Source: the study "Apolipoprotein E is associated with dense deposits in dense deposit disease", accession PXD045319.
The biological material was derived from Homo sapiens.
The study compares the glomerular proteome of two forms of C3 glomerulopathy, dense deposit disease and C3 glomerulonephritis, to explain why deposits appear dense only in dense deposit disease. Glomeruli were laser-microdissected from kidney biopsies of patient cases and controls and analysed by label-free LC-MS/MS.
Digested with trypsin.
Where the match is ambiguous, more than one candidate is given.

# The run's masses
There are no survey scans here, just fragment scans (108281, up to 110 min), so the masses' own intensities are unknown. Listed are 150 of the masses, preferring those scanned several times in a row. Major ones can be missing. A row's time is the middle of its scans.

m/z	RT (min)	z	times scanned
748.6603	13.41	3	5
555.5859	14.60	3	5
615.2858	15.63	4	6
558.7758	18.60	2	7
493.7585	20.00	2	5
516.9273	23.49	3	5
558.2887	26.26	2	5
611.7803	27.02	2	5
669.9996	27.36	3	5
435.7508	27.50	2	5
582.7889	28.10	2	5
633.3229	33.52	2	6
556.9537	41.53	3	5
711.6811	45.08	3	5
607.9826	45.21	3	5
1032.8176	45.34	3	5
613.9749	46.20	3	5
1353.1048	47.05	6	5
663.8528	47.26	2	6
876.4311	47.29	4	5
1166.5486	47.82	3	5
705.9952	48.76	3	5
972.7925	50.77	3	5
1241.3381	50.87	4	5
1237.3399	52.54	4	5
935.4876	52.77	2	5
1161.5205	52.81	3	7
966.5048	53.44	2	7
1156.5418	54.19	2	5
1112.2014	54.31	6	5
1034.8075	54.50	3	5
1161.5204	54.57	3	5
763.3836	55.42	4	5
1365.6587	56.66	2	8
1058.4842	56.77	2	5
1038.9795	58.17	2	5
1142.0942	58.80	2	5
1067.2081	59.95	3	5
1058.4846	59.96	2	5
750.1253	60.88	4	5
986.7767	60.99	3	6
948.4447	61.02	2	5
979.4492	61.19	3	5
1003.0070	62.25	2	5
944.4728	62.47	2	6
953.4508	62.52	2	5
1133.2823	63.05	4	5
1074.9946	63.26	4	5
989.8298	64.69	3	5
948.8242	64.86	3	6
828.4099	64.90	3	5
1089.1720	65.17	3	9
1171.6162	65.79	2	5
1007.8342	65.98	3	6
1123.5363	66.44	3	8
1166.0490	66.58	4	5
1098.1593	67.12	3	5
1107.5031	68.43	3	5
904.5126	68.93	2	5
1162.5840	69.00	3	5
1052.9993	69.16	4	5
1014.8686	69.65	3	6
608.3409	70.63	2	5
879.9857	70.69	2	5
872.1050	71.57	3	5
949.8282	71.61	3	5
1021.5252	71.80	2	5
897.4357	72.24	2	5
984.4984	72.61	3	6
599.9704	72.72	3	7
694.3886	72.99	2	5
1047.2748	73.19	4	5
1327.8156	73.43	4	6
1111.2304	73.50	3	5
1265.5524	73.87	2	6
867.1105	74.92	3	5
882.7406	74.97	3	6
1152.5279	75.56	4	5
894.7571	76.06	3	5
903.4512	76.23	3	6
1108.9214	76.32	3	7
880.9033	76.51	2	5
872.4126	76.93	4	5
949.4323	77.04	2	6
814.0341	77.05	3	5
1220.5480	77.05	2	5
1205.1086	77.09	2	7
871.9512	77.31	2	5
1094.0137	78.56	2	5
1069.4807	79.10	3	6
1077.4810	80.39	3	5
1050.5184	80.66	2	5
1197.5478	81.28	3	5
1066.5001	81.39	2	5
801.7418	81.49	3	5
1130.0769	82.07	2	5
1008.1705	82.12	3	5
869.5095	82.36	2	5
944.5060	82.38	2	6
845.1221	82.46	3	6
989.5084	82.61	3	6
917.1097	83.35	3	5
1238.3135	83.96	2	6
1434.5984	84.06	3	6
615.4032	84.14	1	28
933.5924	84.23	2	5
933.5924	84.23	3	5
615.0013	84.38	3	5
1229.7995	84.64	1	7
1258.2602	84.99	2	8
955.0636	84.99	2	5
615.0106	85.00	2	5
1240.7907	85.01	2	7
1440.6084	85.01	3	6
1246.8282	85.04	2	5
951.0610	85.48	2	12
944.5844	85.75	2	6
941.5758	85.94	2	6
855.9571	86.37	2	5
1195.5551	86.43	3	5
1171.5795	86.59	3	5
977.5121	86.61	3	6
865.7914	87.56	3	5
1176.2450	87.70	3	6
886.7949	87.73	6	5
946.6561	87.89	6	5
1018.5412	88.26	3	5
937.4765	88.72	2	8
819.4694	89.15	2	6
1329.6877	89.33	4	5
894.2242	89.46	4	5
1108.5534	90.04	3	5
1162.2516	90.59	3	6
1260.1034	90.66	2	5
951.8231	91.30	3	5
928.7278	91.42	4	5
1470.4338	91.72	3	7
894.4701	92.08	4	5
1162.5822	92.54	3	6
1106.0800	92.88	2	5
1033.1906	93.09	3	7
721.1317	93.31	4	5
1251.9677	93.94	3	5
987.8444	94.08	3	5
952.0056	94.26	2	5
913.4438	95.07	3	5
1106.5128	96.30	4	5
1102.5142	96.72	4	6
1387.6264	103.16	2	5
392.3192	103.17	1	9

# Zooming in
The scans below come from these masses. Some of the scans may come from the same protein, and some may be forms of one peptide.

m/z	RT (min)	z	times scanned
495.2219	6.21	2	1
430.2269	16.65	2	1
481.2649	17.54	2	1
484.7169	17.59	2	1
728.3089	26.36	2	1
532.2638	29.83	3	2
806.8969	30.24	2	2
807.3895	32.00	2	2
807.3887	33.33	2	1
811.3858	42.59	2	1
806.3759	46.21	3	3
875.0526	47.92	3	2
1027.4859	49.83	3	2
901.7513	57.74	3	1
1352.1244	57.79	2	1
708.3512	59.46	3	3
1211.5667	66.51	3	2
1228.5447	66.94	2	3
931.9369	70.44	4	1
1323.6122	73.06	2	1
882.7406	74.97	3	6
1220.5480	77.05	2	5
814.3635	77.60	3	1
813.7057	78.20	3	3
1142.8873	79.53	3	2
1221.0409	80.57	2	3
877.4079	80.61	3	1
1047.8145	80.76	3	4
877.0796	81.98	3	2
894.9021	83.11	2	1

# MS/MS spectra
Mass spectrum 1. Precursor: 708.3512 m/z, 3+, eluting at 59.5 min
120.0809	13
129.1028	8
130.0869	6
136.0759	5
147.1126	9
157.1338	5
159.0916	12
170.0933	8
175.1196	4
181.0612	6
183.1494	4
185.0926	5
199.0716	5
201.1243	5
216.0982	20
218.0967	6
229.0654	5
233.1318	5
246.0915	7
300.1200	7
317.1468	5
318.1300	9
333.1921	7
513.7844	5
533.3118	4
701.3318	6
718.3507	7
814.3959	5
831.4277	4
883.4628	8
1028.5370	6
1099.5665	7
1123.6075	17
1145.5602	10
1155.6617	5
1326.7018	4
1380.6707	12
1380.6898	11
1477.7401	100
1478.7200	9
Top candidate: SQTTDIPPC[Carbamidomethyl]PHGWISLWK, 0.99
From: Collagen alpha-3(IV) chain (COL4A3, Q01955)
Peak assignments:
- y1, 147.11
- y2, 333.19
- y4, 533.31
- y8 2+, 513.78
- y9, 1123.61
- y11, 1380.69
- y12, 1477.74
- b2, 216.10
- b3, 317.15
- y1-H2O, 129.10
- y1-NH3, 130.09
- b2-NH3, 199.07
- b3-NH3, 300.12
- internal IS, 201.12
- internal TTD, 318.13
- imm(W), 159.09

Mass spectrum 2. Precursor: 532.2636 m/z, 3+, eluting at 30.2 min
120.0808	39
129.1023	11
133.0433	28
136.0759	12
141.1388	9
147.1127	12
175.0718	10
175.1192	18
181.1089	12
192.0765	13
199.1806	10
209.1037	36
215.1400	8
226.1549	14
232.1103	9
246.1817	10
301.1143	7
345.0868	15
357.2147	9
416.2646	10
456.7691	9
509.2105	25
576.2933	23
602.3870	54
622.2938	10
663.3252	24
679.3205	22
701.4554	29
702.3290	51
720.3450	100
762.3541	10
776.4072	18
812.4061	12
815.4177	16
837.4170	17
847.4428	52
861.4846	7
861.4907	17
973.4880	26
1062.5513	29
Top candidate: AHGQDLGT[Dehydrated]LGSC[Carbamidomethyl]LQR, 0.60
From: Collagen alpha-3(IV) chain (COL4A3, Q01955), if the peptide is right
Peak assignments:
- y1, 175.12
- y3, 416.26
- y4, 576.29
- y5, 663.33
- y6, 720.35
- y9, 973.49
- b2, 209.10
- b5, 509.21
- b6, 622.29
- b7, 679.32
- b8, 762.35
- y7-H2O, 815.42
- a2, 181.11
- internal GQD, 301.11
- imm(C(cam)), 133.04

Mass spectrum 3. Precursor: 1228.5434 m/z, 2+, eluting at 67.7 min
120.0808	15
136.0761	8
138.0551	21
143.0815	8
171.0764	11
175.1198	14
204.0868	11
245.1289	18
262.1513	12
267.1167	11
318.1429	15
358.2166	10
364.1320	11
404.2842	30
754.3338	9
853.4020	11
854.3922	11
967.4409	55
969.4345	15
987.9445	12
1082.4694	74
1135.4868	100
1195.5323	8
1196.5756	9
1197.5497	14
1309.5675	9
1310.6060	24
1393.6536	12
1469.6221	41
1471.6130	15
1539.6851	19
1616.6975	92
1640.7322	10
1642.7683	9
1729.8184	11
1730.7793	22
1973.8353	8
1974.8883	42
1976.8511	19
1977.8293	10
Top candidate: FSTM[Oxidation]PFLFC[Carbamidomethyl]NIN[Deamidated]NVC[Carbamidomethyl]NFASR, 0.65; else FSTMP[Oxidation]FLFC[Carbamidomethyl]NIN[Deamidated]NVC[Carbamidomethyl]NFASR, 0.30
From: Collagen alpha-1(IV) chain (COL4A1, P02462)
Peak assignments for the leading candidate:
- y1, 175.12
- y2, 262.15
- y6, 754.33
- y7, 853.40
- y8, 967.44
- y9, 1082.47
- y12, 1469.62
- y13, 1616.70
- b16, 1976.85
- y2-NH3, 245.13
- b3-H2O, 318.14
- b10-CH4SO, 1197.55
- imm(F), 120.08

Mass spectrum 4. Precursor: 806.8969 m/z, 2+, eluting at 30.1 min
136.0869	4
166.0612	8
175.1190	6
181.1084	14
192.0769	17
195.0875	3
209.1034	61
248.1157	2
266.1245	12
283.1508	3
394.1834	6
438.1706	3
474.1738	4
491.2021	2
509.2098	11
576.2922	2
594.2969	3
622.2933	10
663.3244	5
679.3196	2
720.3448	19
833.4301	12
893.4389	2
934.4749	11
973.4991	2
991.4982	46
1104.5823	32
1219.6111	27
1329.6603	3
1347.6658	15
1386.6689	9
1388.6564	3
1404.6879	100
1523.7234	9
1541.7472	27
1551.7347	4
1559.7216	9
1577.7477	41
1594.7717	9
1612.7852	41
Top candidate: AHGQDLGTLGSC[Carbamidomethyl]LQR, 0.99
From: Collagen alpha-3(IV) chain (COL4A3, Q01955)
Peak assignments:
- y1, 175.12
- y4, 576.29
- y5, 663.32
- y6, 720.34
- y7, 833.43
- y8, 934.47
- y9, 991.50
- y10, 1104.58
- y11, 1219.61
- y12, 1347.67
- y13, 1404.69
- y14, 1541.75
- b2, 209.10
- b3, 266.12
- b4, 394.18
- b5, 509.21
- b6, 622.29
- b7, 679.32
- b9, 893.44
- y12-H2O, 1329.66
- y13-H2O, 1386.67
- b3-H2O, 248.12
- b5-H2O, 491.20
- a2, 181.11
- a6, 594.30
- precursor, 1612.79
- internal HG, 195.09
- internal HGQD, 438.17

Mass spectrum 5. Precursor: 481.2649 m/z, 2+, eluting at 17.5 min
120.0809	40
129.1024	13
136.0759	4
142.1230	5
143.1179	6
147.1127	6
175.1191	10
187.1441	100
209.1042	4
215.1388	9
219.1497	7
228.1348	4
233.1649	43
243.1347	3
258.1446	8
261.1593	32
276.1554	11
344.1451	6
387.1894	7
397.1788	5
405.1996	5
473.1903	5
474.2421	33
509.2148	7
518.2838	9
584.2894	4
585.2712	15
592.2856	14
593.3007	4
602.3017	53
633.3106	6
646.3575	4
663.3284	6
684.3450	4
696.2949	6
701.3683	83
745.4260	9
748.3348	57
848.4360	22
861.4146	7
Top candidate: LFVQGNQR, 0.99
From: Collagen alpha-3(IV) chain (COL4A3, Q01955)
Peak assignments:
- y1, 175.12
- y4, 474.24
- y5, 602.30
- y6, 701.37
- y7, 848.44
- b2, 261.16
- y5-NH3, 585.27
- y6-NH3, 684.35
- a2, 233.16
- internal VQ, 228.13
- imm(F), 120.08

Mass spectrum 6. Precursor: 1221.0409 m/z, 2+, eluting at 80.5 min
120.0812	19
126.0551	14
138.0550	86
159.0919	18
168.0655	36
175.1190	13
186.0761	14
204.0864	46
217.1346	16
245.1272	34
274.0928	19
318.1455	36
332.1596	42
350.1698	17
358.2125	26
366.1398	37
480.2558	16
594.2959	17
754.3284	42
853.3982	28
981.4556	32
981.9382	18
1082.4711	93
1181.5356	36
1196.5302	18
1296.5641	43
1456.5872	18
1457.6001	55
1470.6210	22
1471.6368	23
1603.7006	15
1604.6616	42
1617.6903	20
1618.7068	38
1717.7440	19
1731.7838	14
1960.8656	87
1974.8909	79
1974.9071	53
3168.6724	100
Top candidate: FTTMPFLFC[Carbamidomethyl]N[Deamidated]VNDVC[Carbamidomethyl]NFASR, 0.99
From: Collagen alpha-3(IV) chain (COL4A3, Q01955)
Peak assignments:
- y1, 175.12
- y4, 480.26
- y5, 594.30
- y6, 754.33
- y7, 853.40
- y9, 1082.47
- y10, 1181.54
- y11, 1296.56
- y12, 1456.59
- y16, 1960.87
- b3, 350.17
- y2-NH3, 245.13
- b3-H2O, 332.16
- internal PFL, 358.21
- imm(F), 120.08

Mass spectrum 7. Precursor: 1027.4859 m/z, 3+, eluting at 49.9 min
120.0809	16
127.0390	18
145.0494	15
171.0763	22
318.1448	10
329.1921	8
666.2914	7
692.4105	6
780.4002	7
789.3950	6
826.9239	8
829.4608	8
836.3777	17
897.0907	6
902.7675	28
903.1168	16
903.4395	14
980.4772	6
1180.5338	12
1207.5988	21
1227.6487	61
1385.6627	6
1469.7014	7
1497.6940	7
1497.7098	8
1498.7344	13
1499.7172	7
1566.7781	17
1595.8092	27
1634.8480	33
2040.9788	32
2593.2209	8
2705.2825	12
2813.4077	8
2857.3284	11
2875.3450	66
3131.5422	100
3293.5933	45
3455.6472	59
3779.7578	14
Top candidate: GFP[Oxidation]GP[Oxidation]P[Oxidation]GPDGLP[Oxidation]GSMGPP[Oxidation]GTPSVDHGFLVTR, 0.35
From: Collagen alpha-1(IV) chain (COL4A1, P02462), if the peptide is right
Peak assignments:
- y6, 692.41
- y7, 829.46
- y11, 1227.65
- y15, 1595.81
- y16 2+, 826.92
- y20, 2040.98
- y26, 2593.22
- b3, 318.14
- y16-H2O, 1634.85
- imm(F), 120.08

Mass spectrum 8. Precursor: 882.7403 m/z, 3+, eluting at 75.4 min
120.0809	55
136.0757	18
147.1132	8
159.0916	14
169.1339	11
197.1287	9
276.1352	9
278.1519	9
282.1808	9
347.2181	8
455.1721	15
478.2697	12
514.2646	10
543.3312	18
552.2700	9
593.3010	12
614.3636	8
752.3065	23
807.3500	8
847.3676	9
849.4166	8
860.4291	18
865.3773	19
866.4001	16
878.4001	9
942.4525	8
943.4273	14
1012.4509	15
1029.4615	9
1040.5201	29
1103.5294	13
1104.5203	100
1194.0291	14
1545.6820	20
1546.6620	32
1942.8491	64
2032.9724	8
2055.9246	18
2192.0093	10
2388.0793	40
Top candidate: NDYSYWLSTPALMPM[Oxidation]N[Deamidated]MAPITGR, 0.35; else NDYSYWLSTPALMP[Oxidation]MN[Deamidated]MAPITGR, 0.15
From: Collagen alpha-3(IV) chain (COL4A3, Q01955), if the peptide is right
Peak assignments for the leading candidate:
- y5, 543.33
- y6, 614.36
- y8, 860.43
- y10, 1104.52
- y10-CH4SO, 1040.52
- internal PAL, 282.18
- imm(Y), 136.08
- imm(W), 159.09

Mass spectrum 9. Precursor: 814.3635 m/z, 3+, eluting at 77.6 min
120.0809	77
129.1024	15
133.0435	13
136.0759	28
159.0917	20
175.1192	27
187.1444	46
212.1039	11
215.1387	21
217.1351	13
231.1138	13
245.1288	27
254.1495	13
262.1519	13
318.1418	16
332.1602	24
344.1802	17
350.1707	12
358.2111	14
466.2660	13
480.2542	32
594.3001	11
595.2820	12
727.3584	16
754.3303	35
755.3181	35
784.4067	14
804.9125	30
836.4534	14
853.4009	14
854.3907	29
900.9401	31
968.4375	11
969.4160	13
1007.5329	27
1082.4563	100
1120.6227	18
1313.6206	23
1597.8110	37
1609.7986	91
Top candidate: FSTMPFLFC[Carbamidomethyl]N[Deamidated]INN[Deamidated]VC[Carbamidomethyl]NFASR, 0.50; else FTTMPFLFC[Carbamidomethyl]NVNDVC[Carbamidomethyl]NFASR with an M+1 precursor, 0.25; else FSTMPFLFC[Carbamidomethyl]N[Deamidated]INNVC[Carbamidomethyl]N[Deamidated]FASR, 0.05
From: Collagen alpha-1(IV) chain (COL4A1, P02462), if the peptide is right
Peak assignments for the leading candidate:
- y1, 175.12
- y2, 262.15
- y4, 480.25
- y5, 594.30
- y6, 754.33
- y7, 853.40
- y8, 968.44
- y9, 1082.46
- y2-NH3, 245.13
- b3-H2O, 318.14
- internal PFL, 358.21
- imm(F), 120.08
- imm(C(cam)), 133.04

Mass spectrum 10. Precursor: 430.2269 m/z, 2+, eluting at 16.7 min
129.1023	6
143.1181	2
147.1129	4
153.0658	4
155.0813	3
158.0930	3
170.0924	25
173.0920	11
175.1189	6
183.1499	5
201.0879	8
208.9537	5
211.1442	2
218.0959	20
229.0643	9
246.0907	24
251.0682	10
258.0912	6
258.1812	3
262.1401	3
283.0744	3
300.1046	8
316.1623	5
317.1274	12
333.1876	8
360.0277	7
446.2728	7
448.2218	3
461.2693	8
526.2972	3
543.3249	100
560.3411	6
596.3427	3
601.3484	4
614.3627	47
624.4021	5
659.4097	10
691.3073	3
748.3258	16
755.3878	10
Top candidate: NMAPITGR, 0.99
From: Collagen alpha-3(IV) chain (COL4A3, Q01955)
Peak assignments:
- y1, 175.12
- y3, 333.19
- y4, 446.27
- y5, 543.32
- y6, 614.36
- b2, 246.09
- b3, 317.13
- y1-NH3, 158.09
- y3-NH3, 316.16
- y5-NH3, 526.30
- b2-NH3, 229.06
- b3-NH3, 300.10
- a2, 218.10
- internal PI-CO, 183.15
- internal PI, 211.14

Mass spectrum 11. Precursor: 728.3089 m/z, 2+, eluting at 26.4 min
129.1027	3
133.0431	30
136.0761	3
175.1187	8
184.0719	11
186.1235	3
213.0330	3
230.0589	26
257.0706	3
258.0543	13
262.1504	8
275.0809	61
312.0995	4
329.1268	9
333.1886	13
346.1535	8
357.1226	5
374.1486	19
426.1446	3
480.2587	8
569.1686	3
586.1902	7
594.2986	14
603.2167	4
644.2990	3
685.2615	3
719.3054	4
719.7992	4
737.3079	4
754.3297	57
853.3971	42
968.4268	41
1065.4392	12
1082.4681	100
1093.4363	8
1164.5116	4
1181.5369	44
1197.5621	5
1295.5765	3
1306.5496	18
Against scan 6, the neutral mass is about 985.46 Da lighter. Recurring here: that scan's y1, y4, y5, y6, y7, y9 and y10.
Top candidate: C[Carbamidomethyl]NVNDVC[Carbamidomethyl]NFASR, 0.99
From: Collagen alpha-3(IV) chain (COL4A3, Q01955)
Peak assignments:
- y1, 175.12
- y2, 262.15
- y3, 333.19
- y4, 480.26
- y5, 594.30
- y6, 754.33
- y7, 853.40
- y8, 968.43
- y9, 1082.47
- y10, 1181.54
- y11, 1295.58
- b2, 275.08
- b3, 374.15
- b5, 603.22
- y6-NH3, 737.31
- y9-NH3, 1065.44
- y10-NH3, 1164.51
- b2-H2O, 257.07
- b2-NH3, 258.05
- b3-NH3, 357.12
- b5-NH3, 586.19
- b6-NH3, 685.26
- a1, 133.04
- a3, 346.15
- precursor-H2O 2+, 719.31
- precursor-NH3 2+, 719.80

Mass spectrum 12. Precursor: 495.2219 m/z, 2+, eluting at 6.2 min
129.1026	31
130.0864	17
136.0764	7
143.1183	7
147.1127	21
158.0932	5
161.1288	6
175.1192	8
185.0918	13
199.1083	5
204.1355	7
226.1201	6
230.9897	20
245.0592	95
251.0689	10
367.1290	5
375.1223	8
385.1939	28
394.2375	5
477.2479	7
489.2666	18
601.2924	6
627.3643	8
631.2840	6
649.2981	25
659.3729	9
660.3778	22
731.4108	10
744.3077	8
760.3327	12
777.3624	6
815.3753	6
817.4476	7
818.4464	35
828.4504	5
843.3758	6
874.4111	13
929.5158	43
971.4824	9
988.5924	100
Top candidate: DPQC[Carbamidomethyl]PSGTK, 0.99
From: Collagen alpha-1(IV) chain (COL4A1, P02462)
Peak assignments:
- y1, 147.11
- y5, 489.27
- y6, 649.30
- y7, 777.36
- y8, 874.41
- y1-H2O, 129.10
- y1-NH3, 130.09
- y6-H2O, 631.28
- y7-NH3, 760.33
- a2, 185.09

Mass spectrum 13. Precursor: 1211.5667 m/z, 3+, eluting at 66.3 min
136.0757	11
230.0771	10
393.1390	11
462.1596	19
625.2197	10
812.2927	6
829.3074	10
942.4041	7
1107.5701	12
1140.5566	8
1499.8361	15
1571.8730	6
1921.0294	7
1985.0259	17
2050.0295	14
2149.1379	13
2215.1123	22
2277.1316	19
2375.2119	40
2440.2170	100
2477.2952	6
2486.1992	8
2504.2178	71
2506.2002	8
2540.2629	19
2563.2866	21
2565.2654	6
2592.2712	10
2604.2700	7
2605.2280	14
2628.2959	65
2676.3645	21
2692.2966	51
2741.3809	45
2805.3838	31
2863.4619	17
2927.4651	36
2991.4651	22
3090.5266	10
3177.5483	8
Top candidate: NDYSYWLSTPEPM[Oxidation]PMSM[Oxidation]APITGENIRPFISR, 0.20; else NDYSYWLSTPEPMPM[Oxidation]SM[Oxidation]APITGENIRPFISR, 0.20; else NDYSYWLSTPEPM[Oxidation]PM[Oxidation]SMAPITGENIRPFISR, 0.20
From: Collagen alpha-1(IV) chain (COL4A1, P02462), if the peptide is right
Peak assignments for the leading candidate:
- y13, 1499.84
- y20, 2277.13
- y23, 2604.27
- b2, 230.08
- b3, 393.14
- b6, 829.31
- b7, 942.40
- y22-NH3, 2486.20
- y23-CH4SO, 2540.26
- b4-H2O, 462.16
- b5-H2O, 625.22
- b6-NH3, 812.29
- imm(Y), 136.08

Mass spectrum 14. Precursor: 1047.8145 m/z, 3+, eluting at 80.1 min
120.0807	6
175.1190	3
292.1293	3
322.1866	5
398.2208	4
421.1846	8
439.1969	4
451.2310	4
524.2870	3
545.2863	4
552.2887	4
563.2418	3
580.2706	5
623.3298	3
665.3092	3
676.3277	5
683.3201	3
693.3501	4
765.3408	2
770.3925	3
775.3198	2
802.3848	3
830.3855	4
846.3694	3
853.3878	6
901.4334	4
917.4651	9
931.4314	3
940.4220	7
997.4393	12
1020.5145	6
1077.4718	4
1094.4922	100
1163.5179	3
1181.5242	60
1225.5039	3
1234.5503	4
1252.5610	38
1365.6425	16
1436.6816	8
Top candidate: GFSFIMFTSAGSEGTGQALASPGSC[Carbamidomethyl]LEEFR, 0.99
From: Collagen alpha-3(IV) chain (COL4A3, Q01955)
Peak assignments:
- y1, 175.12
- y2, 322.19
- y3, 451.23
- y4, 580.27
- y5, 693.35
- y6, 853.39
- y7, 940.42
- y8, 997.44
- y9, 1094.49
- y10, 1181.52
- y11, 1252.56
- y12, 1365.64
- y13, 1436.68
- b3, 292.13
- b4, 439.20
- b6, 683.32
- b7, 830.39
- b8, 931.43
- y4-NH3, 563.24
- y5-NH3, 676.33
- y9-NH3, 1077.47
- y10-H2O, 1163.52
- y11-H2O, 1234.55
- y15-H2O 2+, 802.38
- b4-H2O, 421.18
- b6-H2O, 665.31
- imm(F), 120.08

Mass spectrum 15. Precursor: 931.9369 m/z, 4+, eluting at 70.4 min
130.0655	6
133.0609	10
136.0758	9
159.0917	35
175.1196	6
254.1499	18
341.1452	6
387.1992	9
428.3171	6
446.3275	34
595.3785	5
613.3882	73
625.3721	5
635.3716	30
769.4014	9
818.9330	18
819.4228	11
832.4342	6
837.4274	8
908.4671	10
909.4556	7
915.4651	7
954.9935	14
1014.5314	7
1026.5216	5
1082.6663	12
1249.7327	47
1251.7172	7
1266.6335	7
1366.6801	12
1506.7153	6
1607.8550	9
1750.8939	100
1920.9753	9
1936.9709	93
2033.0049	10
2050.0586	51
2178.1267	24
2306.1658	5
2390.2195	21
Top candidate: YFAHSILTVSEEEWN[Deamidated]TGQTYTC[Carbamidomethyl]VVAHEALPN[Deamidated]R, 0.30; else YFAHSILTVSEEEWNTGQ[Deamidated]TYTC[Carbamidomethyl]VVAHEALPN[Deamidated]R, 0.20
From: Immunoglobulin mu heavy chain (P0DOX6), if the peptide is right
Peak assignments for the leading candidate:
- y1, 175.12
- y3, 387.20
- y7, 837.43
- y8, 908.47
- y11, 1266.63
- b7, 832.43
- b13, 1506.72
- y7-H2O, 819.42
- b8-H2O, 915.47
- b9-H2O, 1014.53
- imm(Y), 136.08
- imm(W), 159.09

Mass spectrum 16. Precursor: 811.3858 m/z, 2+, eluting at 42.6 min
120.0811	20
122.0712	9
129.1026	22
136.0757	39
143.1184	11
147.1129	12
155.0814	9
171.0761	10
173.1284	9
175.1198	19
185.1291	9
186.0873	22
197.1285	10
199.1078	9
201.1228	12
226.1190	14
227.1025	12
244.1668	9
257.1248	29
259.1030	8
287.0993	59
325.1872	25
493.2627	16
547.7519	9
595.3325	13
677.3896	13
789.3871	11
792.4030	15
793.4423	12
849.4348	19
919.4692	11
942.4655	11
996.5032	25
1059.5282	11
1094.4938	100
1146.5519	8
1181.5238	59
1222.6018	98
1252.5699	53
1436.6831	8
Relative to scan 14, the neutral mass is about 1519.66 Da lighter. Recurring here: scan 14's y1, y9, y10, y11 and y13.
Top candidate: GQALASPGSC[Carbamidomethyl]LEEFR, 0.90
From: Collagen alpha-1(IV) chain (COL4A1, P02462) (or a close relative)
Peak assignments:
- y1, 175.12
- y9, 1094.49
- y9 2+, 547.75
- y10, 1181.52
- y11, 1252.57
- y13, 1436.68
- b2, 186.09
- b3, 257.12
- imm(F), 120.08

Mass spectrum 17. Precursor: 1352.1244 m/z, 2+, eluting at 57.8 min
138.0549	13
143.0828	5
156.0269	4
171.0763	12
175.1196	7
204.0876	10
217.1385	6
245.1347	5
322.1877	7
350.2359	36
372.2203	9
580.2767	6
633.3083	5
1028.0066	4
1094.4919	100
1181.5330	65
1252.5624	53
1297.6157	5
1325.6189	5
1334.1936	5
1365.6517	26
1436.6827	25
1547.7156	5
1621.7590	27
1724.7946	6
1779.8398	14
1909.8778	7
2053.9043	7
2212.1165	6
Compared with scan 14, this peptide measures about 438.19 Da lighter. Recurring here: scan 14's y1, y2, y9, y10, y11, y12 and y13. Moved by the same mass: that scan's b6 to 245.13 (b2 here).
Top candidate: IMFTSAGSEGTGQALASPGSC[Carbamidomethyl]LEEFR, 0.90
From: Collagen alpha-3(IV) chain (COL4A3, Q01955)
Peak assignments:
- y1, 175.12
- y2, 322.19
- y9, 1094.49
- y10, 1181.53
- y11, 1252.56
- y12, 1365.65
- y13, 1436.68
- y15, 1621.76
- y17, 1779.84
- b2, 245.13
- b5, 580.28
- y14-NH3, 1547.72
- b6-H2O, 633.31
- a2, 217.14

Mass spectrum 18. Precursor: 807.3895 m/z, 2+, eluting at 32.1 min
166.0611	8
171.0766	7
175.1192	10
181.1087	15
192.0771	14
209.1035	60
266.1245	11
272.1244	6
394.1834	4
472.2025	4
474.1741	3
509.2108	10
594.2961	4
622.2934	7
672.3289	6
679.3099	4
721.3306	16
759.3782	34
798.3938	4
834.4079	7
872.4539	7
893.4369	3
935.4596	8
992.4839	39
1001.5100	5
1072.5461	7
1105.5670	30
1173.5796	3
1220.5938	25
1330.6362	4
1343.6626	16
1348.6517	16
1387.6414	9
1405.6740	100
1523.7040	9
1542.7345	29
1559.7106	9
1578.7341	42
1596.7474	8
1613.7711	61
Relative to scan 4, the neutral mass is about 0.99 Da heavier. Shared peaks include scan 4's b2, b3, b4, b5, b6, b7 and y1. Shifted by that mass: that scan's y6 to 721.33, y7 to 834.41, y8 to 935.46, y9 to 992.48, y10 to 1105.57.
Top candidate: AHGQDLGTLGSC[Carbamidomethyl]LQ[Deamidated]R, 0.95
From: Collagen alpha-3(IV) chain (COL4A3, Q01955)
Peak assignments:
- y1, 175.12
- y6, 721.33
- y7, 834.41
- y8, 935.46
- y9, 992.48
- y10, 1105.57
- y11, 1220.59
- y12, 1348.65
- y13, 1405.67
- y14, 1542.73
- b2, 209.10
- b3, 266.12
- b4, 394.18
- b5, 509.21
- b6, 622.29
- b7, 679.31
- y12-H2O, 1330.64
- a2, 181.11
- a6, 594.30
- precursor, 1613.77

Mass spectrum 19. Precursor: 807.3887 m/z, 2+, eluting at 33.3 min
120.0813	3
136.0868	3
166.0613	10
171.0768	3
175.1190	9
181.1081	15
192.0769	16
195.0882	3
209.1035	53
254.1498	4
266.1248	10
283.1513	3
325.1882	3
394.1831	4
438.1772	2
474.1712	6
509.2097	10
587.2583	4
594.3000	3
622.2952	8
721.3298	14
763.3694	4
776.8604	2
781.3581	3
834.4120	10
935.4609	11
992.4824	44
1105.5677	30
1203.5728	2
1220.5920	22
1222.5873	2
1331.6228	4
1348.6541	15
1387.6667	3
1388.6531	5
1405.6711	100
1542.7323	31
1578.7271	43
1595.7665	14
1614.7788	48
Same precursor as scan 18. The peaks in common include that scan's y7, y8, y9, y10, y11, y12, y13 and y14.
Top candidate: AHGQDLGTLGSC[Carbamidomethyl]LQ[Deamidated]R, 0.95
From: Collagen alpha-3(IV) chain (COL4A3, Q01955)
Peak assignments:
- y1, 175.12
- y6, 721.33
- y7, 834.41
- y8, 935.46
- y9, 992.48
- y10, 1105.57
- y11, 1220.59
- y12, 1348.65
- y13, 1405.67
- y14, 1542.73
- b2, 209.10
- b3, 266.12
- b4, 394.18
- b5, 509.21
- b6, 622.30
- y11-NH3, 1203.57
- y12-NH3, 1331.62
- y13-H2O, 1387.67
- y13-NH3, 1388.65
- a2, 181.11
- a6, 594.30
- internal HG, 195.09

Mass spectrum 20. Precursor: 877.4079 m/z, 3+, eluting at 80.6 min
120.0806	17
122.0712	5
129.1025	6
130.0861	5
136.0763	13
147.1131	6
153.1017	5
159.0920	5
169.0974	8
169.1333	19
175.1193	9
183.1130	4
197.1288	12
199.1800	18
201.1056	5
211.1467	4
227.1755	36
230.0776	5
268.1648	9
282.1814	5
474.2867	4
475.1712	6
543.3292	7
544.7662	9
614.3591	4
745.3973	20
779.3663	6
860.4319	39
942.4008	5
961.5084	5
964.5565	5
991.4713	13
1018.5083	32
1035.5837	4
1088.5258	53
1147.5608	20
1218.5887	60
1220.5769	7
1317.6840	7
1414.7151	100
Relative to scan 10, the neutral mass is about 1770.76 Da heavier. Shared peaks include that scan's y1, y5 and y6.
Top candidate: NDYSYWLSTPALMPMN[Deamidated]MAPITGR, 0.90
From: Collagen alpha-3(IV) chain (COL4A3, Q01955)
Peak assignments:
- y1, 175.12
- y5, 543.33
- y6, 614.36
- y7, 745.40
- y8, 860.43
- y9, 991.47
- y10, 1088.53
- y10 2+, 544.77
- b2, 230.08
- b7, 942.40
- internal PAL, 282.18
- internal MPMN[Deamidated], 475.17
- imm(Y), 136.08
- imm(W), 159.09

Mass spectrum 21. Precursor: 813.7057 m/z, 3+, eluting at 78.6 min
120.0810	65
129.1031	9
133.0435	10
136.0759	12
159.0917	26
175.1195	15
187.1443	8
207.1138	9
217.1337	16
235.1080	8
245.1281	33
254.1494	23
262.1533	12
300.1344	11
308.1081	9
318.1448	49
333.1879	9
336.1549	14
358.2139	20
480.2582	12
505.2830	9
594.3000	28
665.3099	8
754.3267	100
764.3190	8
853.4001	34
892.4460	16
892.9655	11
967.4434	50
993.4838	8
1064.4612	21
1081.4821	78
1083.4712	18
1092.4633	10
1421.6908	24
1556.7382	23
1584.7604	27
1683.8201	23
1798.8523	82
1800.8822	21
Top candidate: FSTMPFLFC[Carbamidomethyl]NINNVC[Carbamidomethyl]NFASR, 0.99
From: Collagen alpha-1(IV) chain (COL4A1, P02462)
Peak assignments:
- y1, 175.12
- y2, 262.15
- y3, 333.19
- y4, 480.26
- y5, 594.30
- y6, 754.33
- y7, 853.40
- y8, 967.44
- y9, 1081.48
- b2, 235.11
- b3, 336.15
- y2-NH3, 245.13
- y9-NH3, 1064.46
- b3-H2O, 318.14
- a2, 207.11
- internal FC[Carbamidomethyl], 308.11
- internal PFL, 358.21
- internal PFLF, 505.28
- internal PFLFC[Carbamidomethyl], 665.31
- imm(F), 120.08
- imm(C(cam)), 133.04

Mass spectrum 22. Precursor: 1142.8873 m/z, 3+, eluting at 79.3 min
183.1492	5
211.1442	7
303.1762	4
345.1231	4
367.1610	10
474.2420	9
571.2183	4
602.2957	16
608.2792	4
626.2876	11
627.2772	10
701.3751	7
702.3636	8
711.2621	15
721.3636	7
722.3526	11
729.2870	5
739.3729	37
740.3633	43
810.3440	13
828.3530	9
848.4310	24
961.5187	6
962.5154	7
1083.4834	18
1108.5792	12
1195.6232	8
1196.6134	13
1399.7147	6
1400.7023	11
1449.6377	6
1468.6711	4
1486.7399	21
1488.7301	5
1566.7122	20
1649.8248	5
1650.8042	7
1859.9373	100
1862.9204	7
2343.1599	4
Top candidate: HSQTTAIPSC[Carbamidomethyl]PEGTVPLYSGFSFLFVQGNQR with an M+1 precursor, 0.90
From: Collagen alpha-3(IV) chain (COL4A3, Q01955)
Peak assignments:
- y2, 303.18
- y4, 474.24
- y5, 602.30
- y6, 701.38
- y7, 848.43
- y8, 961.52
- y9, 1108.58
- y10, 1195.62
- y12, 1399.71
- y13, 1486.74
- y14, 1649.82
- y16, 1859.94
- y21, 2343.16
- y25 2+, 1400.70
- b6, 626.29
- b7, 739.37
- b10, 1083.48
- b15, 1566.71
- b6-H2O, 608.28
- b7-H2O, 721.36
- b7-NH3, 722.35
- b14-H2O, 1449.64
- internal IP-CO, 183.15
- internal IP, 211.14
- internal PSC[Carbamidomethyl], 345.12
- internal PSC[Carbamidomethyl]PE, 571.22
- y8 13C, 962.52

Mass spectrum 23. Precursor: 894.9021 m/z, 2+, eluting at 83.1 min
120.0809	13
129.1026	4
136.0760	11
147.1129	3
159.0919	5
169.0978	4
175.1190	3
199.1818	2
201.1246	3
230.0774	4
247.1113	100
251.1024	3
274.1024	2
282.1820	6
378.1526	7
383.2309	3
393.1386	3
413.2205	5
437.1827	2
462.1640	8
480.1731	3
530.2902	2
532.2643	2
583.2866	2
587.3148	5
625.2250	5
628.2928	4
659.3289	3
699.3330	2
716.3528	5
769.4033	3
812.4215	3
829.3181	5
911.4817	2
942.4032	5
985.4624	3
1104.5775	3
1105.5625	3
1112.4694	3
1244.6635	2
Compared with scan 20, this peptide measures about 841.41 Da lighter. Recurring here: that scan's b2 and b7. Shifted by that mass: that scan's y10 to 247.11 (y2 here).
Top candidate: NDYSYWLSTPALMPM, 0.99
From: Collagen alpha-3(IV) chain (COL4A3, Q01955)
Peak assignments:
- y2, 247.11
- y3, 378.15
- y6, 659.33
- b2, 230.08
- b3, 393.14
- b4, 480.17
- b6, 829.32
- b7, 942.40
- b4-H2O, 462.16
- b5-H2O, 625.23
- b9-H2O, 1112.47
- internal PA, 169.10
- internal LS, 201.12
- internal YS, 251.10
- internal PAL, 282.18
- internal TPAL, 383.23
- internal PALM, 413.22
- internal SYW, 437.18
- imm(Y), 136.08
- imm(W), 159.09

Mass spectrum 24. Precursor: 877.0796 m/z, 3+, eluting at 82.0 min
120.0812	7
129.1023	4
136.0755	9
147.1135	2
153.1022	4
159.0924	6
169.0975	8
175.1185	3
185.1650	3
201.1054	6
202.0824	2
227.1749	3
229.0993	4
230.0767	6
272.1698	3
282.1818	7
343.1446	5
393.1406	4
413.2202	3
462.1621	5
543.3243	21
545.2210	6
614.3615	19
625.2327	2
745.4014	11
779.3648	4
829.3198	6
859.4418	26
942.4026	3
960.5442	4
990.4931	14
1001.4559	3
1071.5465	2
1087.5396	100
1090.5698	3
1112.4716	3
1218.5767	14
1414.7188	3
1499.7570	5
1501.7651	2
Against scan 20, this peptide measures about 0.98 Da lighter. The peaks in common include scan 20's b2, b7, y1, y5, y6 and y7. Shifted by that mass: scan 20's y8 to 859.44, y9 to 990.49, y10 to 1087.54.
Top candidate: NDYSYWLSTPALMPMNMAPITGR, 0.99
From: Collagen alpha-3(IV) chain (COL4A3, Q01955)
Peak assignments:
- y1, 175.12
- y5, 543.32
- y5 2+, 272.17
- y6, 614.36
- y7, 745.40
- y8, 859.44
- y9, 990.49
- y10, 1087.54
- y11, 1218.58
- y14, 1499.76
- b2, 230.08
- b3, 393.14
- b6, 829.32
- b7, 942.40
- b4-H2O, 462.16
- b5-H2O, 625.23
- b9-H2O, 1112.47
- a2, 202.08
- internal PA, 169.10
- internal MP-CO, 201.11
- internal MP, 229.10
- internal PAL, 282.18
- internal PMN, 343.14
- internal PALM, 413.22
- internal PMNMA, 545.22
- imm(Y), 136.08
- imm(W), 159.09

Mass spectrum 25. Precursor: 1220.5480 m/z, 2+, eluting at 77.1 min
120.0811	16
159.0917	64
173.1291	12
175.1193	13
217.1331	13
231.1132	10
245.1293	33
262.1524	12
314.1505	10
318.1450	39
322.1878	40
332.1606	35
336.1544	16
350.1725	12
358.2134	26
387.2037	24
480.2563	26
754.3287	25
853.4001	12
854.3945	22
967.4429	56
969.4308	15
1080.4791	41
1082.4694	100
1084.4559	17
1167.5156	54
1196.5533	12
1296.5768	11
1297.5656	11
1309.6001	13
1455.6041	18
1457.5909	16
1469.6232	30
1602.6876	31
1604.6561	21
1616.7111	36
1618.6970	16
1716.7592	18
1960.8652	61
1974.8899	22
Relative to scan 6, this peptide measures about 0.99 Da lighter. Shared peaks include that scan's b3, y1, y4, y6, y7 and y9. Moved by the same mass: scan 6's y12 to 1455.60.
Top candidate: FTTMPFLFC[Carbamidomethyl]NVNDVC[Carbamidomethyl]NFASR, 0.90
From: Collagen alpha-3(IV) chain (COL4A3, Q01955)
Peak assignments:
- y1, 175.12
- y2, 262.15
- y4, 480.26
- y6, 754.33
- y7, 853.40
- y9, 1082.47
- y12, 1455.60
- y13, 1602.69
- b3, 350.17
- b16, 1960.87
- y2-NH3, 245.13
- b2-H2O, 231.11
- b3-H2O, 332.16
- internal PFL, 358.21
- imm(F), 120.08

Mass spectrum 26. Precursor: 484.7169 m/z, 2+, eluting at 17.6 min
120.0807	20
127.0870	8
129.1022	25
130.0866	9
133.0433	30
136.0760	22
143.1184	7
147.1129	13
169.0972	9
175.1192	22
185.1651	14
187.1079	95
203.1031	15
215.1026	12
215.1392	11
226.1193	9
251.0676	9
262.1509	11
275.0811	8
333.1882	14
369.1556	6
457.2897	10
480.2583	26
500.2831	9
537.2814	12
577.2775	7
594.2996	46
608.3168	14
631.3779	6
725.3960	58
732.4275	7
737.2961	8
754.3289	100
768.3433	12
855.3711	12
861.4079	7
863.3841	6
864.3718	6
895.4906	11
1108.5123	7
Against scan 11, the neutral mass is about 487.18 Da lighter. The peaks in common include scan 11's y1, y2, y3, y4, y5 and y6.
Top candidate: DVC[Carbamidomethyl]NFASR, 0.99
From: Collagen alpha-3(IV) chain (COL4A3, Q01955)
Peak assignments:
- y1, 175.12
- y2, 262.15
- y3, 333.19
- y4, 480.26
- y5, 594.30
- y6, 754.33
- b2, 215.10
- y5-NH3, 577.28
- y6-NH3 2+, 369.16
- a2, 187.11
- internal C[Carbamidomethyl]N, 275.08
- imm(F), 120.08
- imm(C(cam)), 133.04

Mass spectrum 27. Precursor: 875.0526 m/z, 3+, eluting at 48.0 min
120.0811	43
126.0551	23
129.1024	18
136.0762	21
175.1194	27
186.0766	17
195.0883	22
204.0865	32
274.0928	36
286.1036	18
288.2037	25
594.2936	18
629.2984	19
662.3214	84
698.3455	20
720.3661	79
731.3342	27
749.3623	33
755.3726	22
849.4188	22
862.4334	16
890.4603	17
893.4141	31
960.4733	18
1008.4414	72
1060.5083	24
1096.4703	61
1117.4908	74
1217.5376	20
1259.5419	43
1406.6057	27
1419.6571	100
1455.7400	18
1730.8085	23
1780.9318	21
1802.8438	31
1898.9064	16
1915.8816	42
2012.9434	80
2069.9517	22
Top candidate: DKDNFSPGQEVFYSC[Carbamidomethyl]EPGYDLR, 0.90
From: Complement receptor type 1 (CR1, P17927) (or a close relative)
Peak assignments:
- y1, 175.12
- y2, 288.20
- y6, 720.37
- y7, 849.42
- y9, 1096.47
- y10, 1259.54
- y11, 1406.61
- b11, 1217.54
- imm(F), 120.08
- imm(Y), 136.08

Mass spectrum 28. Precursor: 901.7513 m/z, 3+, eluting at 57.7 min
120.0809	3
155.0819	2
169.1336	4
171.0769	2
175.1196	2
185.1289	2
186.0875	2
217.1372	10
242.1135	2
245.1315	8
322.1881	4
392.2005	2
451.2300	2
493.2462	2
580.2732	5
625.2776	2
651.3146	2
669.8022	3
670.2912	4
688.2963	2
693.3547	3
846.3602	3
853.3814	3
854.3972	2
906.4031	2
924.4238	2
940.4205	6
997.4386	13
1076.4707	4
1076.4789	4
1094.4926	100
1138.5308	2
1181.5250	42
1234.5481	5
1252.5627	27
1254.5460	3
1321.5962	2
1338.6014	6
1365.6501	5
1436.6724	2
Same neutral mass as scan 17, in a different charge state and at about the same time. Recurring here: scan 17's b5, y1, y2, y9, y10, y11, y12 and y13.
Top candidate: IMFTSAGSEGTGQALASPGSC[Carbamidomethyl]LEEFR, 0.99
From: Collagen alpha-3(IV) chain (COL4A3, Q01955)
Peak assignments:
- y1, 175.12
- y2, 322.19
- y3, 451.23
- y5, 693.35
- y6, 853.38
- y7, 940.42
- y8, 997.44
- y9, 1094.49
- y10, 1181.53
- y11, 1252.56
- y12, 1365.65
- y13, 1436.67
- b2, 245.13
- b3, 392.20
- b4, 493.25
- b5, 580.27
- b6, 651.31
- b9, 924.42
- b14, 1338.60
- y9-H2O, 1076.48
- y11-H2O, 1234.55
- b9-H2O, 906.40
- a2, 217.14
- internal PG, 155.08
- internal AL, 185.13
- internal GQ, 186.09
- internal SPG, 242.11
- imm(F), 120.08

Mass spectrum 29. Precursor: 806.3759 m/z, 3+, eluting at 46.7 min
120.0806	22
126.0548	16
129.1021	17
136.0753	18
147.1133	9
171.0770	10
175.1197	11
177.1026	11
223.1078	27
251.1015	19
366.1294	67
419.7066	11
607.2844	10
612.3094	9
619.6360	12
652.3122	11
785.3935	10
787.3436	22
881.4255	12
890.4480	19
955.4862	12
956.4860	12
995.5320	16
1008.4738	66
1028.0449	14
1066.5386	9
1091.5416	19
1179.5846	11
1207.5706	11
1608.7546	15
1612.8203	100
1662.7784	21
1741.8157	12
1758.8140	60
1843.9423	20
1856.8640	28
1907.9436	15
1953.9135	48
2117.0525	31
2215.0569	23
Top candidate: SYDVPPPPMEPDHPFYSNISK, 0.90
From: Phosphoglycerate mutase 1 (PGAM1, P18669) (or a close relative)
Peak assignments:
- y1, 147.11
- y8, 955.49
- y10, 1207.57
- y15, 1758.81
- b2, 251.10
- b3, 366.13
- y1-H2O, 129.10
- a2, 223.11
- imm(F), 120.08
- imm(Y), 136.08
- y8 13C, 956.49

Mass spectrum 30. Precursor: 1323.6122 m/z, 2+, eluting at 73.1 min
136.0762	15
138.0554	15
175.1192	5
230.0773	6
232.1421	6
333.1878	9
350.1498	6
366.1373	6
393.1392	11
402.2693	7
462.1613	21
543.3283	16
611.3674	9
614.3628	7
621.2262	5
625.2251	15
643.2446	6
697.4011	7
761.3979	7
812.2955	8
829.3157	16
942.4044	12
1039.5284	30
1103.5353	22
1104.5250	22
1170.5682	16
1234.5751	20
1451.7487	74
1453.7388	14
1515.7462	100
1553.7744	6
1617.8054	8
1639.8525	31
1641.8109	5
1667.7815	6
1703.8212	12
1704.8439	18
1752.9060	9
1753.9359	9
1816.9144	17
Top candidate: NDYSYWLSTPALMPMNM[Oxidation]APITGR with an M+1 precursor, 0.90; else NDYSYWLSTPALMPM[Oxidation]NMAPITGR with an M+1 precursor, 0.05
From: Collagen alpha-3(IV) chain (COL4A3, Q01955)
Peak assignments for the leading candidate:
- y1, 175.12
- y2, 232.14
- y3, 333.19
- y5, 543.33
- y6, 614.36
- y7, 761.40
- y10, 1103.54
- y11, 1234.58
- y14, 1515.75
- y16, 1703.82
- y17, 1816.91
- b2, 230.08
- b3, 393.14
- b6, 829.32
- b7, 942.40
- y7-CH4SO, 697.40
- y14-CH4SO, 1451.75
- y17-CH4SO, 1752.91
- b4-H2O, 462.16
- b5-H2O, 625.23
- b6-NH3, 812.30
- internal YW, 350.15
- imm(Y), 136.08

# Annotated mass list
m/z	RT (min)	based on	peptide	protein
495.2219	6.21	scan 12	DPQC[Carbamidomethyl]PSGTK	COL4A1
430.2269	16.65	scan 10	NMAPITGR	COL4A3
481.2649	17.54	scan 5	LFVQGNQR	COL4A3
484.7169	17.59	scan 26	DVC[Carbamidomethyl]NFASR	COL4A3
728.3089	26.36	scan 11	C[Carbamidomethyl]NVNDVC[Carbamidomethyl]NFASR	COL4A3
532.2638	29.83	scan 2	AHGQDLGT[Dehydrated]LGSC[Carbamidomethyl]LQR (uncertain)	COL4A3, if the peptide is right
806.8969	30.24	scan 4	AHGQDLGTLGSC[Carbamidomethyl]LQR	COL4A3
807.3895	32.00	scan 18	AHGQDLGTLGSC[Carbamidomethyl]LQ[Deamidated]R	COL4A3
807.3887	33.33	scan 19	AHGQDLGTLGSC[Carbamidomethyl]LQ[Deamidated]R	COL4A3
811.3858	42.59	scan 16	GQALASPGSC[Carbamidomethyl]LEEFR	COL4A1 (or a close relative)
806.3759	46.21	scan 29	SYDVPPPPMEPDHPFYSNISK	PGAM1 (or a close relative)
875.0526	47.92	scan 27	DKDNFSPGQEVFYSC[Carbamidomethyl]EPGYDLR	CR1 (or a close relative)
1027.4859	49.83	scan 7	GFP[Oxidation]GP[Oxidation]P[Oxidation]GPDGLP[Oxidation]GSMGPP[Oxidation]GTPSVDHGFLVTR (only a guess)	COL4A1, if the peptide is right
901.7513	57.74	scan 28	IMFTSAGSEGTGQALASPGSC[Carbamidomethyl]LEEFR	COL4A3
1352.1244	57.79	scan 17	IMFTSAGSEGTGQALASPGSC[Carbamidomethyl]LEEFR	COL4A3
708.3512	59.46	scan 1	SQTTDIPPC[Carbamidomethyl]PHGWISLWK	COL4A3
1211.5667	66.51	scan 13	NDYSYWLSTPEPM[Oxidation]PMSM[Oxidation]APITGENIRPFISR (only a guess)	COL4A1, if the peptide is right
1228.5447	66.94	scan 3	FSTM[Oxidation]PFLFC[Carbamidomethyl]NIN[Deamidated]NVC[Carbamidomethyl]NFASR (site uncertain)	COL4A1
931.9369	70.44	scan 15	YFAHSILTVSEEEWN[Deamidated]TGQTYTC[Carbamidomethyl]VVAHEALPN[Deamidated]R (only a guess)	Immunoglobulin mu heavy chain (P0DOX6), if the peptide is right
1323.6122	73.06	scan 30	NDYSYWLSTPALMPMNM[Oxidation]APITGR with an M+1 precursor (site uncertain)	COL4A3
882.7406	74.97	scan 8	NDYSYWLSTPALMPM[Oxidation]N[Deamidated]MAPITGR (only a guess)	COL4A3, if the peptide is right
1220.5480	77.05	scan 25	FTTMPFLFC[Carbamidomethyl]NVNDVC[Carbamidomethyl]NFASR	COL4A3
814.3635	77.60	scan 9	FSTMPFLFC[Carbamidomethyl]N[Deamidated]INN[Deamidated]VC[Carbamidomethyl]NFASR (uncertain)	COL4A1, if the peptide is right
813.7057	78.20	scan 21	FSTMPFLFC[Carbamidomethyl]NINNVC[Carbamidomethyl]NFASR	COL4A1
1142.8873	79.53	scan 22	HSQTTAIPSC[Carbamidomethyl]PEGTVPLYSGFSFLFVQGNQR with an M+1 precursor	COL4A3
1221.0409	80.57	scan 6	FTTMPFLFC[Carbamidomethyl]N[Deamidated]VNDVC[Carbamidomethyl]NFASR	COL4A3
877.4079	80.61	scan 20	NDYSYWLSTPALMPMN[Deamidated]MAPITGR	COL4A3
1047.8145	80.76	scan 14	GFSFIMFTSAGSEGTGQALASPGSC[Carbamidomethyl]LEEFR	COL4A3
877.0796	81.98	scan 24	NDYSYWLSTPALMPMNMAPITGR	COL4A3
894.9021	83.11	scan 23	NDYSYWLSTPALMPM	COL4A3

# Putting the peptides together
- Scans 1, 4, 5, 6, 10, 11, 14, 17, 18, 19, 20, 22, 23, 24, 25, 26, 28 and 30: 12 peptides of Collagen alpha-3(IV) chain (COL4A3, Q01955). These scans cover residues 1451-1539 and 1562-1609 of its 1670 residues. Scans 2 and 8 may belong here too.
- Scans 3, 12, 16 and 21: 3 peptides of Collagen alpha-1(IV) chain (COL4A1, P02462). These scans cover residues 1457-1465, 1497-1516 and 1595-1609 of its 1669 residues. 1 of the peptides could also come from a close relative. Scans 7, 9 and 13 may belong here too.